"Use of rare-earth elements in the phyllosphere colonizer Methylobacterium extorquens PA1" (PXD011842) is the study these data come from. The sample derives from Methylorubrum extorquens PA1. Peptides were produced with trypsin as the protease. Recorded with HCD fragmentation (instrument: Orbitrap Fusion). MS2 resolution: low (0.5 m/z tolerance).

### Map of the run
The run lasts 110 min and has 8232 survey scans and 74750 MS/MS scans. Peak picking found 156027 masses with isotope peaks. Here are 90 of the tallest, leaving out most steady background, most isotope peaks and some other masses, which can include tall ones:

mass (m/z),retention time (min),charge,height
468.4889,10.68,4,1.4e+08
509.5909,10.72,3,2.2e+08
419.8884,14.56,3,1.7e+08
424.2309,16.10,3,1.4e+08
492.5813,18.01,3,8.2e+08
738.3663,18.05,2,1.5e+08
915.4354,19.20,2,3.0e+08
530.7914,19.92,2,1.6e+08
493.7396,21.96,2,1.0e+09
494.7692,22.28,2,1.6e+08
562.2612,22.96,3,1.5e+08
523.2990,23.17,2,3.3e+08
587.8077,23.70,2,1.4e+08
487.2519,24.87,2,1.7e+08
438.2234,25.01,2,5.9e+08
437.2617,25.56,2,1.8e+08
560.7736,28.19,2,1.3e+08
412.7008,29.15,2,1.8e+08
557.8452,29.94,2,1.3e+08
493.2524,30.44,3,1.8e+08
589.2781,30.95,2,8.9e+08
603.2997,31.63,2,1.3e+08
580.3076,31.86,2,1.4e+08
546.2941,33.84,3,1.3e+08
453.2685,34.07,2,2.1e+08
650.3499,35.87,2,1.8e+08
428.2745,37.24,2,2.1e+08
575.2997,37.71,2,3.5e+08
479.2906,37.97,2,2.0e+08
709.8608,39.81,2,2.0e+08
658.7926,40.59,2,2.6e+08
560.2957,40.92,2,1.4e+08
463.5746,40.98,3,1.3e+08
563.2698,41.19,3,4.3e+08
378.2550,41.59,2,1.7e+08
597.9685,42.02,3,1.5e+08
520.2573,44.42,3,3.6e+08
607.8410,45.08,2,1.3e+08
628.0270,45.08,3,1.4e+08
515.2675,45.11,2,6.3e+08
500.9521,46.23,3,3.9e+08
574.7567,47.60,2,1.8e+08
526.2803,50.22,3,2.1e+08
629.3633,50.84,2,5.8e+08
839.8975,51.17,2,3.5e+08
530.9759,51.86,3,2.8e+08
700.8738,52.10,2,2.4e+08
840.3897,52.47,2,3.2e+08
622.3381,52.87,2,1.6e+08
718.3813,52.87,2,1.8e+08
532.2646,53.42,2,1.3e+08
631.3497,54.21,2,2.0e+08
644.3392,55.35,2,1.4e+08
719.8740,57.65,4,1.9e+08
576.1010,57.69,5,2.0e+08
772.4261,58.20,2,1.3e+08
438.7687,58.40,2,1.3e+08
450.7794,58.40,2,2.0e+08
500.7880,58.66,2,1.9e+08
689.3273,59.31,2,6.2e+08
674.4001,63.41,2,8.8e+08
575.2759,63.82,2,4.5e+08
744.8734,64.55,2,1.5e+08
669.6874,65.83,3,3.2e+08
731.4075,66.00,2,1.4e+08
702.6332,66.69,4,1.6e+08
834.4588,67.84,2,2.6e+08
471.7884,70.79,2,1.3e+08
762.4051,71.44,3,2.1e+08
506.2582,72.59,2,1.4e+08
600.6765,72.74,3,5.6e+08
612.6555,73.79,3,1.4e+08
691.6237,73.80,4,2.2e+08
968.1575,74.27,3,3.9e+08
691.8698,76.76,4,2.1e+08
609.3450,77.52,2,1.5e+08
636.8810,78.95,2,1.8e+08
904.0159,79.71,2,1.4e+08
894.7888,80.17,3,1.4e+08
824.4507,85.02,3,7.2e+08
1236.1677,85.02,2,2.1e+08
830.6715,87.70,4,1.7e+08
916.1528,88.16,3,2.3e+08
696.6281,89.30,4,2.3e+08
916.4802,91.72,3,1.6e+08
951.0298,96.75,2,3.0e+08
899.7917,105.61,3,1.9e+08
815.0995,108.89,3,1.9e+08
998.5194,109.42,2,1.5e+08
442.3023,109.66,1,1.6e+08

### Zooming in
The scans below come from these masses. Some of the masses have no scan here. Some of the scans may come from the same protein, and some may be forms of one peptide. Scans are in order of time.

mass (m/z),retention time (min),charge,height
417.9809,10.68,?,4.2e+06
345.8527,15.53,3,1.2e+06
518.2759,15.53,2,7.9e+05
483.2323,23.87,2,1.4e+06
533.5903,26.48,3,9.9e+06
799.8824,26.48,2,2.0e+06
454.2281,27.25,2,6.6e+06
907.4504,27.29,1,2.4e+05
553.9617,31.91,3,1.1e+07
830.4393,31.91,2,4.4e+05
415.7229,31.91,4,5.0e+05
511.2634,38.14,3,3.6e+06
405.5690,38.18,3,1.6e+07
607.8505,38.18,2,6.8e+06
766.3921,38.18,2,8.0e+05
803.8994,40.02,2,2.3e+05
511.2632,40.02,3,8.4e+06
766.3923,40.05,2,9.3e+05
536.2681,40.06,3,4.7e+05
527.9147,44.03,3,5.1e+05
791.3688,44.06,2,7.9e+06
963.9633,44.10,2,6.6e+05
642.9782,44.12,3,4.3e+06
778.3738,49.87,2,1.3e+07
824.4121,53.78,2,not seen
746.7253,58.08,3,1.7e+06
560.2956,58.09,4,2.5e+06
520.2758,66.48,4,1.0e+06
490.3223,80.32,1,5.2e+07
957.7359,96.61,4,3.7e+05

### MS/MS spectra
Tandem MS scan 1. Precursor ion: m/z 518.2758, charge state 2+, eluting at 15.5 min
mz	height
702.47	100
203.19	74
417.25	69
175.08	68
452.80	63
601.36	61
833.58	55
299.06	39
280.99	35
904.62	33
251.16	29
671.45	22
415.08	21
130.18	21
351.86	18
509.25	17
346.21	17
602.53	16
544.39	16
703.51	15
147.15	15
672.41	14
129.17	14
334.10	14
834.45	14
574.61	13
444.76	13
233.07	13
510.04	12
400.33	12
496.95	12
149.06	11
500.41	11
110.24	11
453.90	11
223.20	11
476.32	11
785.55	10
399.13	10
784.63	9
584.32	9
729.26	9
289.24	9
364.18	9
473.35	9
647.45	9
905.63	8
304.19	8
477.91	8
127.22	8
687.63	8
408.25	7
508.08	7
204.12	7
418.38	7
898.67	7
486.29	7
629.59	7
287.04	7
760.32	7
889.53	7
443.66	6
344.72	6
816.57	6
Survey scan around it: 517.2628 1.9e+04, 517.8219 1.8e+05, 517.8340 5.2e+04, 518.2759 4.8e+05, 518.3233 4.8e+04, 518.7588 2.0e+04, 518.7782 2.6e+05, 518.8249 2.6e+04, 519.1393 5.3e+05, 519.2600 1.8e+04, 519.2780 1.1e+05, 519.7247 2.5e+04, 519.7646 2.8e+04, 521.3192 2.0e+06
ID: MAMTGQIRK, 99%
Source protein: Fructose-1,6-bisphosphate aldolase (fba, A0A1S1NYK5, Methylorubrum extorquens)
What each peak is: 702.47: y6, 203.19: b2, 417.25: y7^2 or b4-H2O, 175.08: a2, 452.80: y8^2, 601.36: y5, 833.58: y7, 904.62: y8, 130.18: y1-NH3, 351.86: y6^2, 509.25: precursor-H2O^2, 602.53: y5+i, 544.39: y4, 703.51: y6+i, 147.15: y1, 129.17: y1-H2O, 334.10: b3, 834.45: y7+i, 905.63: y8+i, 408.25: y7-H2O^2, 889.53: b8, 816.57: y7-NH3

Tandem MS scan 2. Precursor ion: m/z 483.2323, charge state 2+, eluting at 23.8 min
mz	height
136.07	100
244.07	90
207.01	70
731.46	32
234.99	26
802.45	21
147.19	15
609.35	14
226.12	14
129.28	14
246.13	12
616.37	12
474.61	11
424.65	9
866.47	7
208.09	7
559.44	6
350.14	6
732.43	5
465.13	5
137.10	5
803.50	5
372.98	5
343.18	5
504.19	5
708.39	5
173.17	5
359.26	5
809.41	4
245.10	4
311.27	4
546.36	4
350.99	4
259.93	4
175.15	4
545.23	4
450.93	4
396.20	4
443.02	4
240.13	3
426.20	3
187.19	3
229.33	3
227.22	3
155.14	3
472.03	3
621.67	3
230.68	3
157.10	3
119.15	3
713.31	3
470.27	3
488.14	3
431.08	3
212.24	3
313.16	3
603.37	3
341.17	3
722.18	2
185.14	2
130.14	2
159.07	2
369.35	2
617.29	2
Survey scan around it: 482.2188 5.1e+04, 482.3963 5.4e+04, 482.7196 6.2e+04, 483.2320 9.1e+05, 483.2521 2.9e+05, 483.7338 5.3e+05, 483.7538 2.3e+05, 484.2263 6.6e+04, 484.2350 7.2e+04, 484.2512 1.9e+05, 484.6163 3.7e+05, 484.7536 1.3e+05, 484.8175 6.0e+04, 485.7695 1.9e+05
ID: YAN(deam)GSLDPK, 99%
Source protein: Fructose-1,6-bisphosphate aldolase (fba, A0A1S1NYK5, Methylorubrum extorquens)
What each peak is: 244.07: y2, 207.01: a2, 731.46: y7, 234.99: b2, 802.45: y8, 147.19: y1, 226.12: y2-H2O, 129.28: y1-H2O, 616.37: y6, 559.44: y5, 350.14: b3, 732.43: y7+i, 803.50: y8+i, 359.26: y3, 713.31: y7-H2O, 617.29: y6+i

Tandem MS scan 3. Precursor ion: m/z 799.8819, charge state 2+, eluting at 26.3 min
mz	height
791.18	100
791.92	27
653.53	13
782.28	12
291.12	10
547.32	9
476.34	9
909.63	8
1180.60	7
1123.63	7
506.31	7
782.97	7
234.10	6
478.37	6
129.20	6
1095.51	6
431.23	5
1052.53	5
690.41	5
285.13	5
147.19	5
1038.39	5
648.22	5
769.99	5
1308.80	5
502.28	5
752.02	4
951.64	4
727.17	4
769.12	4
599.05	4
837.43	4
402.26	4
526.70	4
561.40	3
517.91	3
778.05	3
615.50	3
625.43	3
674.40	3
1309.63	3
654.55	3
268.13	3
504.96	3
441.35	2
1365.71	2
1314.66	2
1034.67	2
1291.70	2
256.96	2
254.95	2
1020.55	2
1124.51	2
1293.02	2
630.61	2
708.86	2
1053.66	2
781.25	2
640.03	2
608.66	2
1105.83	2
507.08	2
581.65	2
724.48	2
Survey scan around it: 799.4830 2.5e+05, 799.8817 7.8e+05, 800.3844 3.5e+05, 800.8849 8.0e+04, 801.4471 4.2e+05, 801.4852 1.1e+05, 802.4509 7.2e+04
ID: QRFEEFNTAGQGSK, 98%
Source protein: Fructose-1,6-bisphosphate aldolase (fba, A0A1S1NYK5, Methylorubrum extorquens)
What each peak is: 791.18: precursor-H2O^2, 291.12: y3, 547.32: y6, 476.34: y5, 909.63: y9, 1180.60: b10, 1123.63: b9, 234.10: y2, 129.20: y1-H2O, 1052.53: b8, 690.41: b5, 285.13: b2, 147.19: y1, 1038.39: y10, 1308.80: b11, 951.64: b7, 837.43: b6, 402.26: y4-NH3, 561.40: b4, 1309.63: b11+i, 268.13: b2-NH3, 1365.71: b12, 1314.66: y12, 1034.67: b8-H2O, 1291.70: b11-NH3, 1020.55: y10-H2O, 1124.51: b9+i, 1053.66: b8+i

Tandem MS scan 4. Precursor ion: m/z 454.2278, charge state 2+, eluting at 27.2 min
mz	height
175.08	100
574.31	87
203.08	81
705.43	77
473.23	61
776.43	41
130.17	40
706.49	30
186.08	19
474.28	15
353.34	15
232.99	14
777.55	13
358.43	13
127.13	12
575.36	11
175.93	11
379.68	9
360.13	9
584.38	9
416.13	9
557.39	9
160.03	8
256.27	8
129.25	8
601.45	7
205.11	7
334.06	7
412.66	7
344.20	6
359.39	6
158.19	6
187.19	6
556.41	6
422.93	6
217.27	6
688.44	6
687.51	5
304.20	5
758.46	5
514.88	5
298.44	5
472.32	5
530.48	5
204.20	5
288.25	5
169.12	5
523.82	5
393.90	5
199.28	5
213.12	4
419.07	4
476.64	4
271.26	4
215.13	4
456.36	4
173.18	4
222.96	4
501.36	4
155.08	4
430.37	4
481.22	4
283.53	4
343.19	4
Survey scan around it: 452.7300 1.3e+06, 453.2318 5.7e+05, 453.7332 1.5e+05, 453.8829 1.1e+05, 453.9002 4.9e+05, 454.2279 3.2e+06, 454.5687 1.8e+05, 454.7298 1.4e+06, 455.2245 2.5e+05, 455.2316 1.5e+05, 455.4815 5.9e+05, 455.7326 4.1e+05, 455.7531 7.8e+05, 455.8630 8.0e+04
Against scan 1, this peptide measures about 128.10 Da lighter. Shared peaks include that scan's b2 and b3. Shifted by that mass: scan 1's y4 to 416.13 (y3 here), y5 to 473.23 (y4 here), y6 to 574.31 (y5 here), y7 to 705.43 (y6 here), y8 to 776.43 (y7 here).
ID: MAMTGQIR, 99%
Source protein: Fructose-1,6-bisphosphate aldolase (fba, A0A1S1NYK5, Methylorubrum extorquens)
What each peak is: 175.08: y1 or a2, 574.31: y5, 203.08: b2, 705.43: y6, 473.23: y4, 776.43: y7, 706.49: y6+i, 186.08: b2-NH3, 474.28: y4+i, 353.34: y6^2, 777.55: y7+i, 575.36: y5+i, 379.68: y7-H2O^2, 416.13: y3, 334.06: b3, 758.46: y7-H2O, 288.25: y2, 271.26: y2-NH3

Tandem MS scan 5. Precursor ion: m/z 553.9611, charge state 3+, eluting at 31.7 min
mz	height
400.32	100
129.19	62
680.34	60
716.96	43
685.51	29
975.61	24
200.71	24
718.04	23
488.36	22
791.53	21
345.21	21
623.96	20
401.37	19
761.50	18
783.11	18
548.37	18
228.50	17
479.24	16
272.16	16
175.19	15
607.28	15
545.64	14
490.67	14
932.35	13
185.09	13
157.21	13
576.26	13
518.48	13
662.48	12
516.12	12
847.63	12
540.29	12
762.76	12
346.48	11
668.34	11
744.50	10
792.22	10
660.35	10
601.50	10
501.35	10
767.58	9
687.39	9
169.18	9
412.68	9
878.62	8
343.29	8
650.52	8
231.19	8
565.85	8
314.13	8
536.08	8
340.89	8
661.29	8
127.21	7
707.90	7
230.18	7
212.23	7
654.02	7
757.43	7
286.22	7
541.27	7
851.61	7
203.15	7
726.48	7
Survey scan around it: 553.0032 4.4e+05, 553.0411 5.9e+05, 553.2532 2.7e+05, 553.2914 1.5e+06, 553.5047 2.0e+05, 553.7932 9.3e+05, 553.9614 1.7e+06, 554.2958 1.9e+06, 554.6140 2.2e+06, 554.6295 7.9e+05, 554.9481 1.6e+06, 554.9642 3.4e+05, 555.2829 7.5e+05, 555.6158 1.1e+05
ID: KVLTENPSEFDPRK, 99%
Source protein: Fructose-1,6-bisphosphate aldolase (fba, A0A1S1NYK5, Methylorubrum extorquens)
What each peak is: 400.32: y3, 129.19: y1-H2O, 716.96: y12^2, 685.51: b6, 975.61: y8, 200.71: y3^2, 488.36: y8^2, 791.53: y6, 401.37: y3+i, 548.37: precursor-H2O^3, 545.64: y9^2, 662.48: y5, 660.35: y11^2, 878.62: y7, 343.29: b6^2, 851.61: b8-H2O

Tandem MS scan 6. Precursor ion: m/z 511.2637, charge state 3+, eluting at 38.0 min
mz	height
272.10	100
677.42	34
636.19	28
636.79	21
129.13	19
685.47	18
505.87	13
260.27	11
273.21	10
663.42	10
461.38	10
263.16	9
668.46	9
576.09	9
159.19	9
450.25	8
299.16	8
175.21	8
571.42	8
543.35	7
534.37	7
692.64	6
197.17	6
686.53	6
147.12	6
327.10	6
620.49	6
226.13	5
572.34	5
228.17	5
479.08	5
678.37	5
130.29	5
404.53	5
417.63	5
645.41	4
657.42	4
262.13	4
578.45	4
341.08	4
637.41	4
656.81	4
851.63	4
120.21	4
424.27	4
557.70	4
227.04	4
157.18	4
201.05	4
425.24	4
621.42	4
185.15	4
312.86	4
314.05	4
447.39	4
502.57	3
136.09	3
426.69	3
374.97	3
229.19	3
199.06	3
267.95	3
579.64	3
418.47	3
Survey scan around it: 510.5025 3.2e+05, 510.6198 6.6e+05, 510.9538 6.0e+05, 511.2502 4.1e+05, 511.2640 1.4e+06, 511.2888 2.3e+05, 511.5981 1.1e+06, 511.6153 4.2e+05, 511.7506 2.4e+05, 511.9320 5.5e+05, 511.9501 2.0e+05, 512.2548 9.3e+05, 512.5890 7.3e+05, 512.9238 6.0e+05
Relative to scan 5, the neutral mass is about 128.09 Da lighter. Recurring here: that scan's b6. Moved by the same mass: scan 5's y3 to 272.10 (y2 here), y5 to 534.37 (y4 here), y6 to 663.42 (y5 here).
ID: KVLTENPSEFDPR, 99%
Source protein: Fructose-1,6-bisphosphate aldolase (fba, A0A1S1NYK5, Methylorubrum extorquens)
What each peak is: 272.10: y2, 685.47: b6, 663.42: y5, 668.46: b6-NH3, 175.21: y1, 571.42: b5, 534.37: y4, 686.53: b6+i, 228.17: b2, 645.41: y5-H2O, 120.21: F immonium, 157.18: y1-H2O

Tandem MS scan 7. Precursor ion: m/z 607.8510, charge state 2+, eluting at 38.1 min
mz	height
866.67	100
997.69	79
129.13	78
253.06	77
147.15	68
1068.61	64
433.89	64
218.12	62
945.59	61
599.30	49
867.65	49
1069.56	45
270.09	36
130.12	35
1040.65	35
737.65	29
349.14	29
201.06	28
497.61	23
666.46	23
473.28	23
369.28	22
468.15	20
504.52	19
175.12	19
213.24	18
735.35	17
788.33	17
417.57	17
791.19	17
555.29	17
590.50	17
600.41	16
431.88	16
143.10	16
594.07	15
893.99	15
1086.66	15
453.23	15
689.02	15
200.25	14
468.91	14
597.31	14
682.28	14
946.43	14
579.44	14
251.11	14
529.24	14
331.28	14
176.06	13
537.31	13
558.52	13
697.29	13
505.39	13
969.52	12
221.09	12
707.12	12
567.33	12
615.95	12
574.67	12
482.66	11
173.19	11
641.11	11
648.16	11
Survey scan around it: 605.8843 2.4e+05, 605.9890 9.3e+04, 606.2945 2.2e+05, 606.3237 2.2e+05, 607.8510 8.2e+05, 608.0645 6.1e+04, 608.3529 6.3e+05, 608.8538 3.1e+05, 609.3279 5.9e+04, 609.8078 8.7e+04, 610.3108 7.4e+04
ID: IRPISVAEMAK, 99%
Source protein: Fructose-1,6-bisphosphate aldolase (fba, A0A1S1NYK5, Methylorubrum extorquens)
What each peak is: 866.67: b8, 997.69: b9, 129.13: y1-H2O, 253.06: b2-NH3, 147.15: y1, 1068.61: b10, 433.89: b8^2, 218.12: y2, 945.59: y9, 599.30: precursor-H2O^2, 867.65: b8+i, 1069.56: b10+i, 270.09: b2, 737.65: b7, 349.14: y3, 201.06: y2-NH3, 666.46: b6, 473.28: y9^2, 735.35: y7, 200.25: y2-H2O, 946.43: y9+i, 331.28: y3-H2O, 567.33: b5

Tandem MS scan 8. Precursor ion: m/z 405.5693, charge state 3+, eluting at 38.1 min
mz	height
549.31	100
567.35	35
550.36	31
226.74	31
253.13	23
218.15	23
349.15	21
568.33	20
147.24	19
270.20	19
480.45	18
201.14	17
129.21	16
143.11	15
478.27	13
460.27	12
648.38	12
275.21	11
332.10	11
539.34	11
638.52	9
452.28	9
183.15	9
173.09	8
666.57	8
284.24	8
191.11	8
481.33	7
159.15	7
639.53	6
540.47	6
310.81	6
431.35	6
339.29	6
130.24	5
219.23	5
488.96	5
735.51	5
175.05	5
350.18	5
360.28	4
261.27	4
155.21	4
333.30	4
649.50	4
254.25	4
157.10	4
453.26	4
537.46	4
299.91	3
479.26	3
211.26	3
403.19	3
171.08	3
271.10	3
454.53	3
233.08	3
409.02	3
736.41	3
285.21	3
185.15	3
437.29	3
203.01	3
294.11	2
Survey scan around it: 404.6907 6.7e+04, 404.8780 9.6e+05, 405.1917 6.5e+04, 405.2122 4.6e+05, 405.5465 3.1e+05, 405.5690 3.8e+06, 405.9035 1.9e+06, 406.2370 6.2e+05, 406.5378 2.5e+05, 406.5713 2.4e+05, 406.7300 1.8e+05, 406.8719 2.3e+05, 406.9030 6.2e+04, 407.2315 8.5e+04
The same neutral mass as scan 7, in a different charge state and at about the same time. The peaks in common include that scan's b2, b5, b6, y1, y2, y3 and y7.
ID: IRPISVAEMAK, 99%
Source protein: Fructose-1,6-bisphosphate aldolase (fba, A0A1S1NYK5, Methylorubrum extorquens)
What each peak is: 549.31: y5, 567.35: b5, 550.36: y5+i, 253.13: b2-NH3, 218.15: y2, 349.15: y3, 147.24: y1, 270.20: b2, 480.45: b4, 201.14: y2-NH3, 129.21: y1-H2O, 478.27: y4, 460.27: y4-H2O, 648.38: y6, 275.21: y5^2 or b5-H2O^2, 332.10: y3-NH3, 666.57: b6, 284.24: b5^2, 481.33: b4+i, 339.29: a3, 735.51: y7, 350.18: y3+i, 649.50: y6+i, 479.26: y4+i, 736.41: y7+i

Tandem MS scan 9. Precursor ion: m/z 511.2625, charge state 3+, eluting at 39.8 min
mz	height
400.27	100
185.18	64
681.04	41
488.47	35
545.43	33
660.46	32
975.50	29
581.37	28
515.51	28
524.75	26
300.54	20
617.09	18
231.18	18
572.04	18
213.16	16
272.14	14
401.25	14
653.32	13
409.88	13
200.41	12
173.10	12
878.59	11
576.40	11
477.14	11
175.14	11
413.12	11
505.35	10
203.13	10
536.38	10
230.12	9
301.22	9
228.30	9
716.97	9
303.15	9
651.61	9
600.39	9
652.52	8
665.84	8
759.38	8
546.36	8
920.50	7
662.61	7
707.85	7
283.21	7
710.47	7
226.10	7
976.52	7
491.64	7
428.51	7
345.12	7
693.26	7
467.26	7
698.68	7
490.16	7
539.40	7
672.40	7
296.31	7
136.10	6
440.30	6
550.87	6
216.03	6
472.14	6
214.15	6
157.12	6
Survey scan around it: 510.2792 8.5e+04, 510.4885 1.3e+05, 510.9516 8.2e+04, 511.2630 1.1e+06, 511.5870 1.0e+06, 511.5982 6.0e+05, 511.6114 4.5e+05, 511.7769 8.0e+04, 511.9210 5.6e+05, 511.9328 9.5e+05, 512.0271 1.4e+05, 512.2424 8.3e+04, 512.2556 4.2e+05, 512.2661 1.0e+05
Compared with scan 5, the neutral mass is about 128.10 Da lighter. Shared peaks include scan 5's y3, y7, y8, y8^2, y9^2, y11^2 and y12^2.
ID: VLTENPSEFDPRK, 99%
Source protein: Fructose-1,6-bisphosphate aldolase (fba, A0A1S1NYK5, Methylorubrum extorquens)
What each peak is: 400.27: y3, 185.18: a2, 488.47: y8^2, 545.43: y9^2, 660.46: y11^2, 975.50: y8, 213.16: b2, 401.25: y3+i, 878.59: y7, 505.35: precursor-H2O^3, 536.38: y9-H2O^2, 716.97: y12^2, 303.15: y2, 707.85: y12-H2O^2, 976.52: y8+i, 693.26: b12^2, 296.31: b3-H2O

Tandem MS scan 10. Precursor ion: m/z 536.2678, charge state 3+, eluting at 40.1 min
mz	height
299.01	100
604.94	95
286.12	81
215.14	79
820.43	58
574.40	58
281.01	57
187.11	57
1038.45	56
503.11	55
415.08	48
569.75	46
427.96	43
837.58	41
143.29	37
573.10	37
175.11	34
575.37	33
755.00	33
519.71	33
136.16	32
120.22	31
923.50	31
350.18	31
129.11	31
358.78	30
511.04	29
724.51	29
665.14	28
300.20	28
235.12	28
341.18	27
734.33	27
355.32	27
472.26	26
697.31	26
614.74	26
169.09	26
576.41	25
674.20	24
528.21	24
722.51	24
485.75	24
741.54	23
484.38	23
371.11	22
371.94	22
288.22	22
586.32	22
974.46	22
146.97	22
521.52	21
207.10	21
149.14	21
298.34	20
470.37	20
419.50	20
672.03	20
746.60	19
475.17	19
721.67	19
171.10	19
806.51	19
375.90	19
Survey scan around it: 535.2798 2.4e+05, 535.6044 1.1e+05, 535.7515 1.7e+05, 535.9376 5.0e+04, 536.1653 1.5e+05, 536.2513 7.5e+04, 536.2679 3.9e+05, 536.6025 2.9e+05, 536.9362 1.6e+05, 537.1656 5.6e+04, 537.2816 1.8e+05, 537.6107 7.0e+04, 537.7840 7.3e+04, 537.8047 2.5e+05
ID: VDALAVAM(ox)GTSHGAYK, 99%
Source protein: Fructose-1,6-bisphosphate aldolase (fba, A0A1S1NYK5, Methylorubrum extorquens)
What each peak is: 604.94: y12^2, 286.12: b3, 215.14: b2, 820.43: y8, 187.11: a2, 1038.45: y10, 569.75: y11^2, 575.37: y5, 519.71: y10^2, 136.16: Y immonium, 129.11: y1-H2O, 697.31: y14^2, 484.38: y9^2, 288.22: y5^2, 470.37: b5

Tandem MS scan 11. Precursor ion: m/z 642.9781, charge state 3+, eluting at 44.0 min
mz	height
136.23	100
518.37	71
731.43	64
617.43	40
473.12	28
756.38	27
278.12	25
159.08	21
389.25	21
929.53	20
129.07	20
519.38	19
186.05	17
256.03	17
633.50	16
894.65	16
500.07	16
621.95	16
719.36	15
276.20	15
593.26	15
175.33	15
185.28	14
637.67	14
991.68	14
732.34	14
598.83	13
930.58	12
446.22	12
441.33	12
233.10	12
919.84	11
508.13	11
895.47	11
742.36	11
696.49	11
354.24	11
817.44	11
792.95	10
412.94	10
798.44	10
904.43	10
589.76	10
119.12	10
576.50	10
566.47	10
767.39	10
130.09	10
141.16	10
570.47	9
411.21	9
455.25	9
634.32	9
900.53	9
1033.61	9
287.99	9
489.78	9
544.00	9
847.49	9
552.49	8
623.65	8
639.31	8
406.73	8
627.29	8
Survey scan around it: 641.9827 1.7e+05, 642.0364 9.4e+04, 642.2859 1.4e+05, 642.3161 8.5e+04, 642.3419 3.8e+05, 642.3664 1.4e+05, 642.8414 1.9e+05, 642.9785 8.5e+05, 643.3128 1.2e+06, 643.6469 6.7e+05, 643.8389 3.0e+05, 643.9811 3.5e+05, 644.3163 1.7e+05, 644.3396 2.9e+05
ID: ADGKTPADYNYNVEITR, 99%
Source protein: Fructose-1,6-bisphosphate aldolase (fba, A0A1S1NYK5, Methylorubrum extorquens)
What each peak is: 136.23: Y immonium, 518.37: y4, 731.43: y6, 617.43: y5, 756.38: b8, 159.08: a2, 389.25: y3, 519.38: y4+i, 276.20: y2, 732.34: y6+i, 598.83: b11^2, 696.49: b13-H2O^2, 354.24: b4-H2O, 817.44: b15-H2O^2, 455.25: b5-H2O

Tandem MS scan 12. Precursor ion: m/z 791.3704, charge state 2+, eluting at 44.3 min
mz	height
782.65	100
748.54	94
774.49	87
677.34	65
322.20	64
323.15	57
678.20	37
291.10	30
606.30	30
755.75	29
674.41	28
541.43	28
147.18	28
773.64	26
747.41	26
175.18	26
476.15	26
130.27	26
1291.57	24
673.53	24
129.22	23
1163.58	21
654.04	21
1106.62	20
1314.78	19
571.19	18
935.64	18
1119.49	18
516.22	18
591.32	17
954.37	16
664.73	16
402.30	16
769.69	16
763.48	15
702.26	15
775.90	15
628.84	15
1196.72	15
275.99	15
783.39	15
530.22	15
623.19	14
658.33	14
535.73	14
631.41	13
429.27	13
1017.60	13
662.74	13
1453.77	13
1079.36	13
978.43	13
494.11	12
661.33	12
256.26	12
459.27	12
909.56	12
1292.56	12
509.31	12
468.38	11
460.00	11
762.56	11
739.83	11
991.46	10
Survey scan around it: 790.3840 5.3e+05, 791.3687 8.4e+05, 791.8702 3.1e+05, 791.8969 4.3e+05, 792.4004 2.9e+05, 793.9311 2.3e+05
Against scan 3, the neutral mass is about 17.02 Da lighter. The peaks in common include scan 3's y1, y3, y5, y9 and y12. Moved by the same mass: that scan's b5 to 673.53, b9 to 1106.62, b10 to 1163.58, b11 to 1291.57.
ID: (pyro)-QRFEEFNTAGQGSK, 99%
Source protein: Fructose-1,6-bisphosphate aldolase (fba, A0A1S1NYK5, Methylorubrum extorquens)
What each peak is: 782.65: precursor-H2O^2, 291.10: y3, 147.18: y1, 476.15: y5, 1291.57: b11, 673.53: b5, 129.22: y1-H2O, 1163.58: b10, 1106.62: b9, 1314.78: y12, 516.22: a4, 402.30: y4-NH3, 530.22: y6-NH3, 631.41: y7-NH3, 1017.60: b8-H2O, 1453.77: y13-NH3, 909.56: y9, 1292.56: b11+i, 762.56: y8

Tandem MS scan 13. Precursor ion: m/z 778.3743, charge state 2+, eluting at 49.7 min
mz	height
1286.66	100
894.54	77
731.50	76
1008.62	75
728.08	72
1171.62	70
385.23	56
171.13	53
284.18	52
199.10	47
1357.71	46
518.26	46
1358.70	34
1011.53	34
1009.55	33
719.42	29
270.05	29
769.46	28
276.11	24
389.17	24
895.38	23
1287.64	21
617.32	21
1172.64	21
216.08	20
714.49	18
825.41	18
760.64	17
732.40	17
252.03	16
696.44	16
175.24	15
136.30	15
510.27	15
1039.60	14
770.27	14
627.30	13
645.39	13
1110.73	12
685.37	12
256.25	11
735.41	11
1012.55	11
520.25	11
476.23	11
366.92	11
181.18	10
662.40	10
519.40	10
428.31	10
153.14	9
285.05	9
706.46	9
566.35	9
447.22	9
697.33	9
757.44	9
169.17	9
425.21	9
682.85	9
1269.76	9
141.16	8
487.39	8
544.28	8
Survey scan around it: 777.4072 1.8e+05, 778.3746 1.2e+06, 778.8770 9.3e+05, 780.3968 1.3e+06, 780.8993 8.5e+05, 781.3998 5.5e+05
Relative to scan 11, the neutral mass is about 371.18 Da lighter. Shared peaks include scan 11's y2, y3, y4, y5 and y6. Moved by the same mass: scan 11's b8 to 385.23 (b4 here).
ID: TPADYNYNVEITR, 99%
Source protein: Fructose-1,6-bisphosphate aldolase (fba, A0A1S1NYK5, Methylorubrum extorquens)
What each peak is: 1286.66: y10, 894.54: y7, 731.50: y6, 1008.62: y8, 728.08: y12^2, 1171.62: y9, 385.23: b4, 171.13: a2, 199.10: b2, 1357.71: y11, 518.26: y4, 1358.70: y11+i, 1009.55: y8+i, 270.05: b3, 769.46: precursor-H2O^2, 276.11: y2, 389.17: y3, 895.38: y7+i, 1287.64: y10+i, 617.32: y5, 1172.64: y9+i, 825.41: b7, 732.40: y6+i, 175.24: y1, 645.39: b6-NH3, 520.25: a5, 181.18: b2-H2O, 662.40: b6, 519.40: y4+i

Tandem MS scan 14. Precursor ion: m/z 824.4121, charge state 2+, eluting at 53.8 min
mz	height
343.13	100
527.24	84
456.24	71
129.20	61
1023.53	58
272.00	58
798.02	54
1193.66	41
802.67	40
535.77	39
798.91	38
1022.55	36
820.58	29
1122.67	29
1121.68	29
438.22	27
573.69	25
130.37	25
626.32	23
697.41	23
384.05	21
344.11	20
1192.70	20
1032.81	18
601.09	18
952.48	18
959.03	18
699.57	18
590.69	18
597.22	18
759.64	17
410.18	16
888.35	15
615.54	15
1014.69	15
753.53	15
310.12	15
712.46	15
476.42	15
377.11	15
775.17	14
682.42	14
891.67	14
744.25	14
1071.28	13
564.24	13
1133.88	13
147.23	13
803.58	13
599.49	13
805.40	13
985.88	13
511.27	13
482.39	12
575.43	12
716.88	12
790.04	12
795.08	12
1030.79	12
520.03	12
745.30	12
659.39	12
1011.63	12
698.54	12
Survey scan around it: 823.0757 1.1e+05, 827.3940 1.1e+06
ID: (cam)-VDALAVAMGTSHGAYK, 75%
Source protein: Fructose-1,6-bisphosphate aldolase (fba, A0A1S1NYK5, Methylorubrum extorquens), if the peptide is right
What each peak is: 343.13: b3, 527.24: b5, 456.24: b4, 129.20: a1 or y1-H2O, 272.00: b2, 1022.55: y10, 1121.68: y11, 438.22: y4 or b4-H2O, 626.32: b6, 697.41: b7, 1192.70: y12 or b12-H2O, 310.12: y2, 476.42: y9^2, 147.23: y1, 575.43: y5, 698.54: b7+i

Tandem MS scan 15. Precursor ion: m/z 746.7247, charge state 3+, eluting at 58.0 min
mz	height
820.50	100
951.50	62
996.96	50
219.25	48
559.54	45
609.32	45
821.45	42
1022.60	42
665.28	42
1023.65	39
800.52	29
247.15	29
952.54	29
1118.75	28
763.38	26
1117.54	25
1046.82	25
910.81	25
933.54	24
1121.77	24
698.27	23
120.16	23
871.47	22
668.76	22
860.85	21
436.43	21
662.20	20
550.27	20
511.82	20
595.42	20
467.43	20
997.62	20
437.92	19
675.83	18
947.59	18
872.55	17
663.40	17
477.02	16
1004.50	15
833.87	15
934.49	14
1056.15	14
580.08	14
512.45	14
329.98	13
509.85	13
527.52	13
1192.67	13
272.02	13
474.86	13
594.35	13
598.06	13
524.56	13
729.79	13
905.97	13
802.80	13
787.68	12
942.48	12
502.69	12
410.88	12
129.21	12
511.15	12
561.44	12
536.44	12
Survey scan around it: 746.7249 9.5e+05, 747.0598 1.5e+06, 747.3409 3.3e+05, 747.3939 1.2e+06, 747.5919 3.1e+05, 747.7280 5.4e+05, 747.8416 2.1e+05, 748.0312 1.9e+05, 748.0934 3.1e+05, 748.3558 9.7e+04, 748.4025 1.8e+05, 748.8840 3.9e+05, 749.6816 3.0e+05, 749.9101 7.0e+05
ID: FVTATKVDALAVAMGTSHGAYK, 99%
Source protein: Fructose-1,6-bisphosphate aldolase (fba, A0A1S1NYK5, Methylorubrum extorquens)
What each peak is: 820.50: y8, 951.50: y9, 996.96: y20^2, 219.25: a2, 559.54: b11^2, 609.32: b12^2, 821.45: y8+i, 1022.60: y10, 247.15: b2, 952.54: y9+i, 763.38: y7, 1046.82: b21^2, 910.81: y18^2, 933.54: b9, 120.16: F immonium, 511.82: y10^2, 467.43: b9^2, 1004.50: y10-H2O, 1192.67: y12, 410.88: y8^2, 561.44: y11^2

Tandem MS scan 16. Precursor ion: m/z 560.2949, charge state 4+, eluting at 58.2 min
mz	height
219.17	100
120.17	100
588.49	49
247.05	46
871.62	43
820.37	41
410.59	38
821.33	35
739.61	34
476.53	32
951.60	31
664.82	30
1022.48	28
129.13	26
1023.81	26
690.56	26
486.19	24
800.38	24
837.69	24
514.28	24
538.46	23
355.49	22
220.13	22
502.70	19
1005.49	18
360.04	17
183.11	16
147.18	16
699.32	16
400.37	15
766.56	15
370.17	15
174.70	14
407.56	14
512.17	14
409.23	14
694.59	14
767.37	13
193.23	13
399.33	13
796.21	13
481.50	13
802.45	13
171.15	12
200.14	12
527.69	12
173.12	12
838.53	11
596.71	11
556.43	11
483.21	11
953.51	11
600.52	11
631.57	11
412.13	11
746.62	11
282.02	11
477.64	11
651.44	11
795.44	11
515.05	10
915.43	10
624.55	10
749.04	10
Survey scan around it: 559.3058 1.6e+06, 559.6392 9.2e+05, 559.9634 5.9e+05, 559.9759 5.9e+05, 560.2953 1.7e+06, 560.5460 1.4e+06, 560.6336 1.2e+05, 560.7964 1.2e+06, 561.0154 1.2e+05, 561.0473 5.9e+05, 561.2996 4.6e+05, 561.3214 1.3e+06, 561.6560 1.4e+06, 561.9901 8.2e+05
Same neutral mass as scan 15, at another charge and at about the same time. The peaks in common include scan 15's b2, y8, y8^2, y9 and y10.
ID: FVTATKVDALAVAMGTSHGAYK, 90%
Source protein: Fructose-1,6-bisphosphate aldolase (fba, A0A1S1NYK5, Methylorubrum extorquens)
What each peak is: 219.17: a2, 120.17: F immonium, 247.05: b2, 820.37: y8, 410.59: y8^2, 476.53: y9^2, 951.60: y9, 1022.48: y10, 129.13: y1-H2O, 147.18: y1, 796.21: y16^2, 802.45: y8-H2O, 596.71: y12^2, 746.62: y15^2, 915.43: b9-H2O

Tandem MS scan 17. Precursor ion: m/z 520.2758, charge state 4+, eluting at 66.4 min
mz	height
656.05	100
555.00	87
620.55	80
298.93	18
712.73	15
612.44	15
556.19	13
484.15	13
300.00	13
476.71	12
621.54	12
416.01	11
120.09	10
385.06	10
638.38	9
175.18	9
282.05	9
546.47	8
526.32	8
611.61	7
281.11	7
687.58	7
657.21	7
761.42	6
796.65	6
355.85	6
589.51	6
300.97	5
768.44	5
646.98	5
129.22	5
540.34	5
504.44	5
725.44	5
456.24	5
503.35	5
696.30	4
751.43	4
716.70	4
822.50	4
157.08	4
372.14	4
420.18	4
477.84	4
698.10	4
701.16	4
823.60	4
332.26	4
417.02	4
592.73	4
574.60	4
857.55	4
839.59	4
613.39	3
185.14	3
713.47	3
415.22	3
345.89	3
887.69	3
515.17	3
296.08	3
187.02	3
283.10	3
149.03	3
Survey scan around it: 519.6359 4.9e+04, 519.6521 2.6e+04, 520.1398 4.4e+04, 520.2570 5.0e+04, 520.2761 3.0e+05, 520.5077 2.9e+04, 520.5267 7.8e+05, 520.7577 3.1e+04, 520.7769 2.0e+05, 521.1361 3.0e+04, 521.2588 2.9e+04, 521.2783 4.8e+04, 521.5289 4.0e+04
ID: K(carb)PDGDVLAMGVIEEIHRR, 40% / (carb)-KPDGDVLAMGVIEEIHRR, 20%
The fragments leave the site open.
Source protein: Fructose-1,6-bisphosphate aldolase (fba, A0A1S1NYK5, Methylorubrum extorquens), if the peptide is right
What each peak is, assuming the first: 656.05: y11^2, 555.00: y9^2, 620.55: y10^2 or b12^2, 712.73: y12^2, 476.71: b9-H2O^2 or y7^2, 385.06: b7^2, 638.38: b6-NH3, 175.18: y1, 768.44: b7

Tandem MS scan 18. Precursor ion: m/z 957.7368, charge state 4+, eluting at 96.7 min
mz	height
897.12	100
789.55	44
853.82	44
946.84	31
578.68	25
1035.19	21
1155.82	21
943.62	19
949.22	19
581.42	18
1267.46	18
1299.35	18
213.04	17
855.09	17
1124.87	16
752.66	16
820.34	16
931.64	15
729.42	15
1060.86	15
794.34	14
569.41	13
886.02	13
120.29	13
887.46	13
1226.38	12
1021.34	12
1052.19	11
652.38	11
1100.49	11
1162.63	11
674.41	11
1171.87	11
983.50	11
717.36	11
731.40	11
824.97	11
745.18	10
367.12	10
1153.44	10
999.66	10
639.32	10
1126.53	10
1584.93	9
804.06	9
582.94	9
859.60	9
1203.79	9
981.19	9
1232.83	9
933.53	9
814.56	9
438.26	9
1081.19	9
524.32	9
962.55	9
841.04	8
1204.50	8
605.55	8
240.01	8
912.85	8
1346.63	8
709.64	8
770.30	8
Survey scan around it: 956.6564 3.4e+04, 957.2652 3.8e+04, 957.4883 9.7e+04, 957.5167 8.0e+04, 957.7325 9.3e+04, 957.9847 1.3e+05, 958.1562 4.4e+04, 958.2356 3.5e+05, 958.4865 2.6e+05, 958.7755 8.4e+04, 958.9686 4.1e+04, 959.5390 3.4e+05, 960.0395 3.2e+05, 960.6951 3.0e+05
ID: ALAAFGRPC(cam)TLMGSFAGLDVSGAPGPVLDLPDDRLDR, 90%
Source protein: Glycosyltransferase (KEC54_06975, A0AAX3WL96, Methylorubrum extorquens)
What each peak is: 897.12: y17^2, 789.55: y6, 853.82: y16^2, 946.84: y18^2, 855.09: b17^2, 1124.87: y22^2, 1060.86: y20^2, 120.29: F immonium, 674.41: y5, 717.36: b14^2, 824.97: y15^2, 999.66: y8, 1126.53: b23^2, 1232.83: y24-H2O^2, 962.55: y28^3, 1346.63: b13

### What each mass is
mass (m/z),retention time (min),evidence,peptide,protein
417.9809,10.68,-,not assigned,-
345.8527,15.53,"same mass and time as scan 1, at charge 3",MAMTGQIRK,fba
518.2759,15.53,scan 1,MAMTGQIRK,fba
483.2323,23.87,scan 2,YAN(deam)GSLDPK,fba
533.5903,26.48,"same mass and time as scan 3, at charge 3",QRFEEFNTAGQGSK,fba
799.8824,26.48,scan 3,QRFEEFNTAGQGSK,fba
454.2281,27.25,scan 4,MAMTGQIR,fba
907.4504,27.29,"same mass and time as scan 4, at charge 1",MAMTGQIR,fba
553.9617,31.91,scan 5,KVLTENPSEFDPRK,fba
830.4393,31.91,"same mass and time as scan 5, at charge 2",KVLTENPSEFDPRK,fba
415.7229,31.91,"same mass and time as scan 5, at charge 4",KVLTENPSEFDPRK,fba
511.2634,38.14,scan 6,KVLTENPSEFDPR,fba
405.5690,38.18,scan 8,IRPISVAEMAK,fba
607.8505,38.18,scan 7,IRPISVAEMAK,fba
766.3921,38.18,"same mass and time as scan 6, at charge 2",KVLTENPSEFDPR,fba
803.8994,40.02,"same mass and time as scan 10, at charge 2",VDALAVAM(ox)GTSHGAYK,fba
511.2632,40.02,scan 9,VLTENPSEFDPRK,fba
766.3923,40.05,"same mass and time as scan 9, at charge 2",VLTENPSEFDPRK,fba
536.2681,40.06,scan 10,VDALAVAM(ox)GTSHGAYK,fba
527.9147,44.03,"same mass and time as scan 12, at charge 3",(pyro)-QRFEEFNTAGQGSK,fba
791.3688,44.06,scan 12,(pyro)-QRFEEFNTAGQGSK,fba
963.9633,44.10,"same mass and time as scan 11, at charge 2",ADGKTPADYNYNVEITR,fba
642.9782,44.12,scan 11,ADGKTPADYNYNVEITR,fba
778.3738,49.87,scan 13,TPADYNYNVEITR,fba
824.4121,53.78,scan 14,(cam)-VDALAVAMGTSHGAYK (uncertain),"fba, if the peptide is right"
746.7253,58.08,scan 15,FVTATKVDALAVAMGTSHGAYK,fba
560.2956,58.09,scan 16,FVTATKVDALAVAMGTSHGAYK,fba
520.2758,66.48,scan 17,K(carb)PDGDVLAMGVIEEIHRR (only a guess),"fba, if the peptide is right"
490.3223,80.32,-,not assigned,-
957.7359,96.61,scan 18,ALAAFGRPC(cam)TLMGSFAGLDVSGAPGPVLDLPDDRLDR,Glycosyltransferase (A0AAX3WL96)

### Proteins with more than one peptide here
- Scans 1, 2, 3, 4, 5, 6, 7, 8, 9, 10, 11, 12, 13, 15 and 16: 12 peptides of Fructose-1,6-bisphosphate aldolase (fba, A0A1S1NYK5, Methylorubrum extorquens). These scans cover residues 110-126, 181-202, 282-303, 318-342 and 344-352 of its 355 residues. Scans 14 and 17 may belong here too.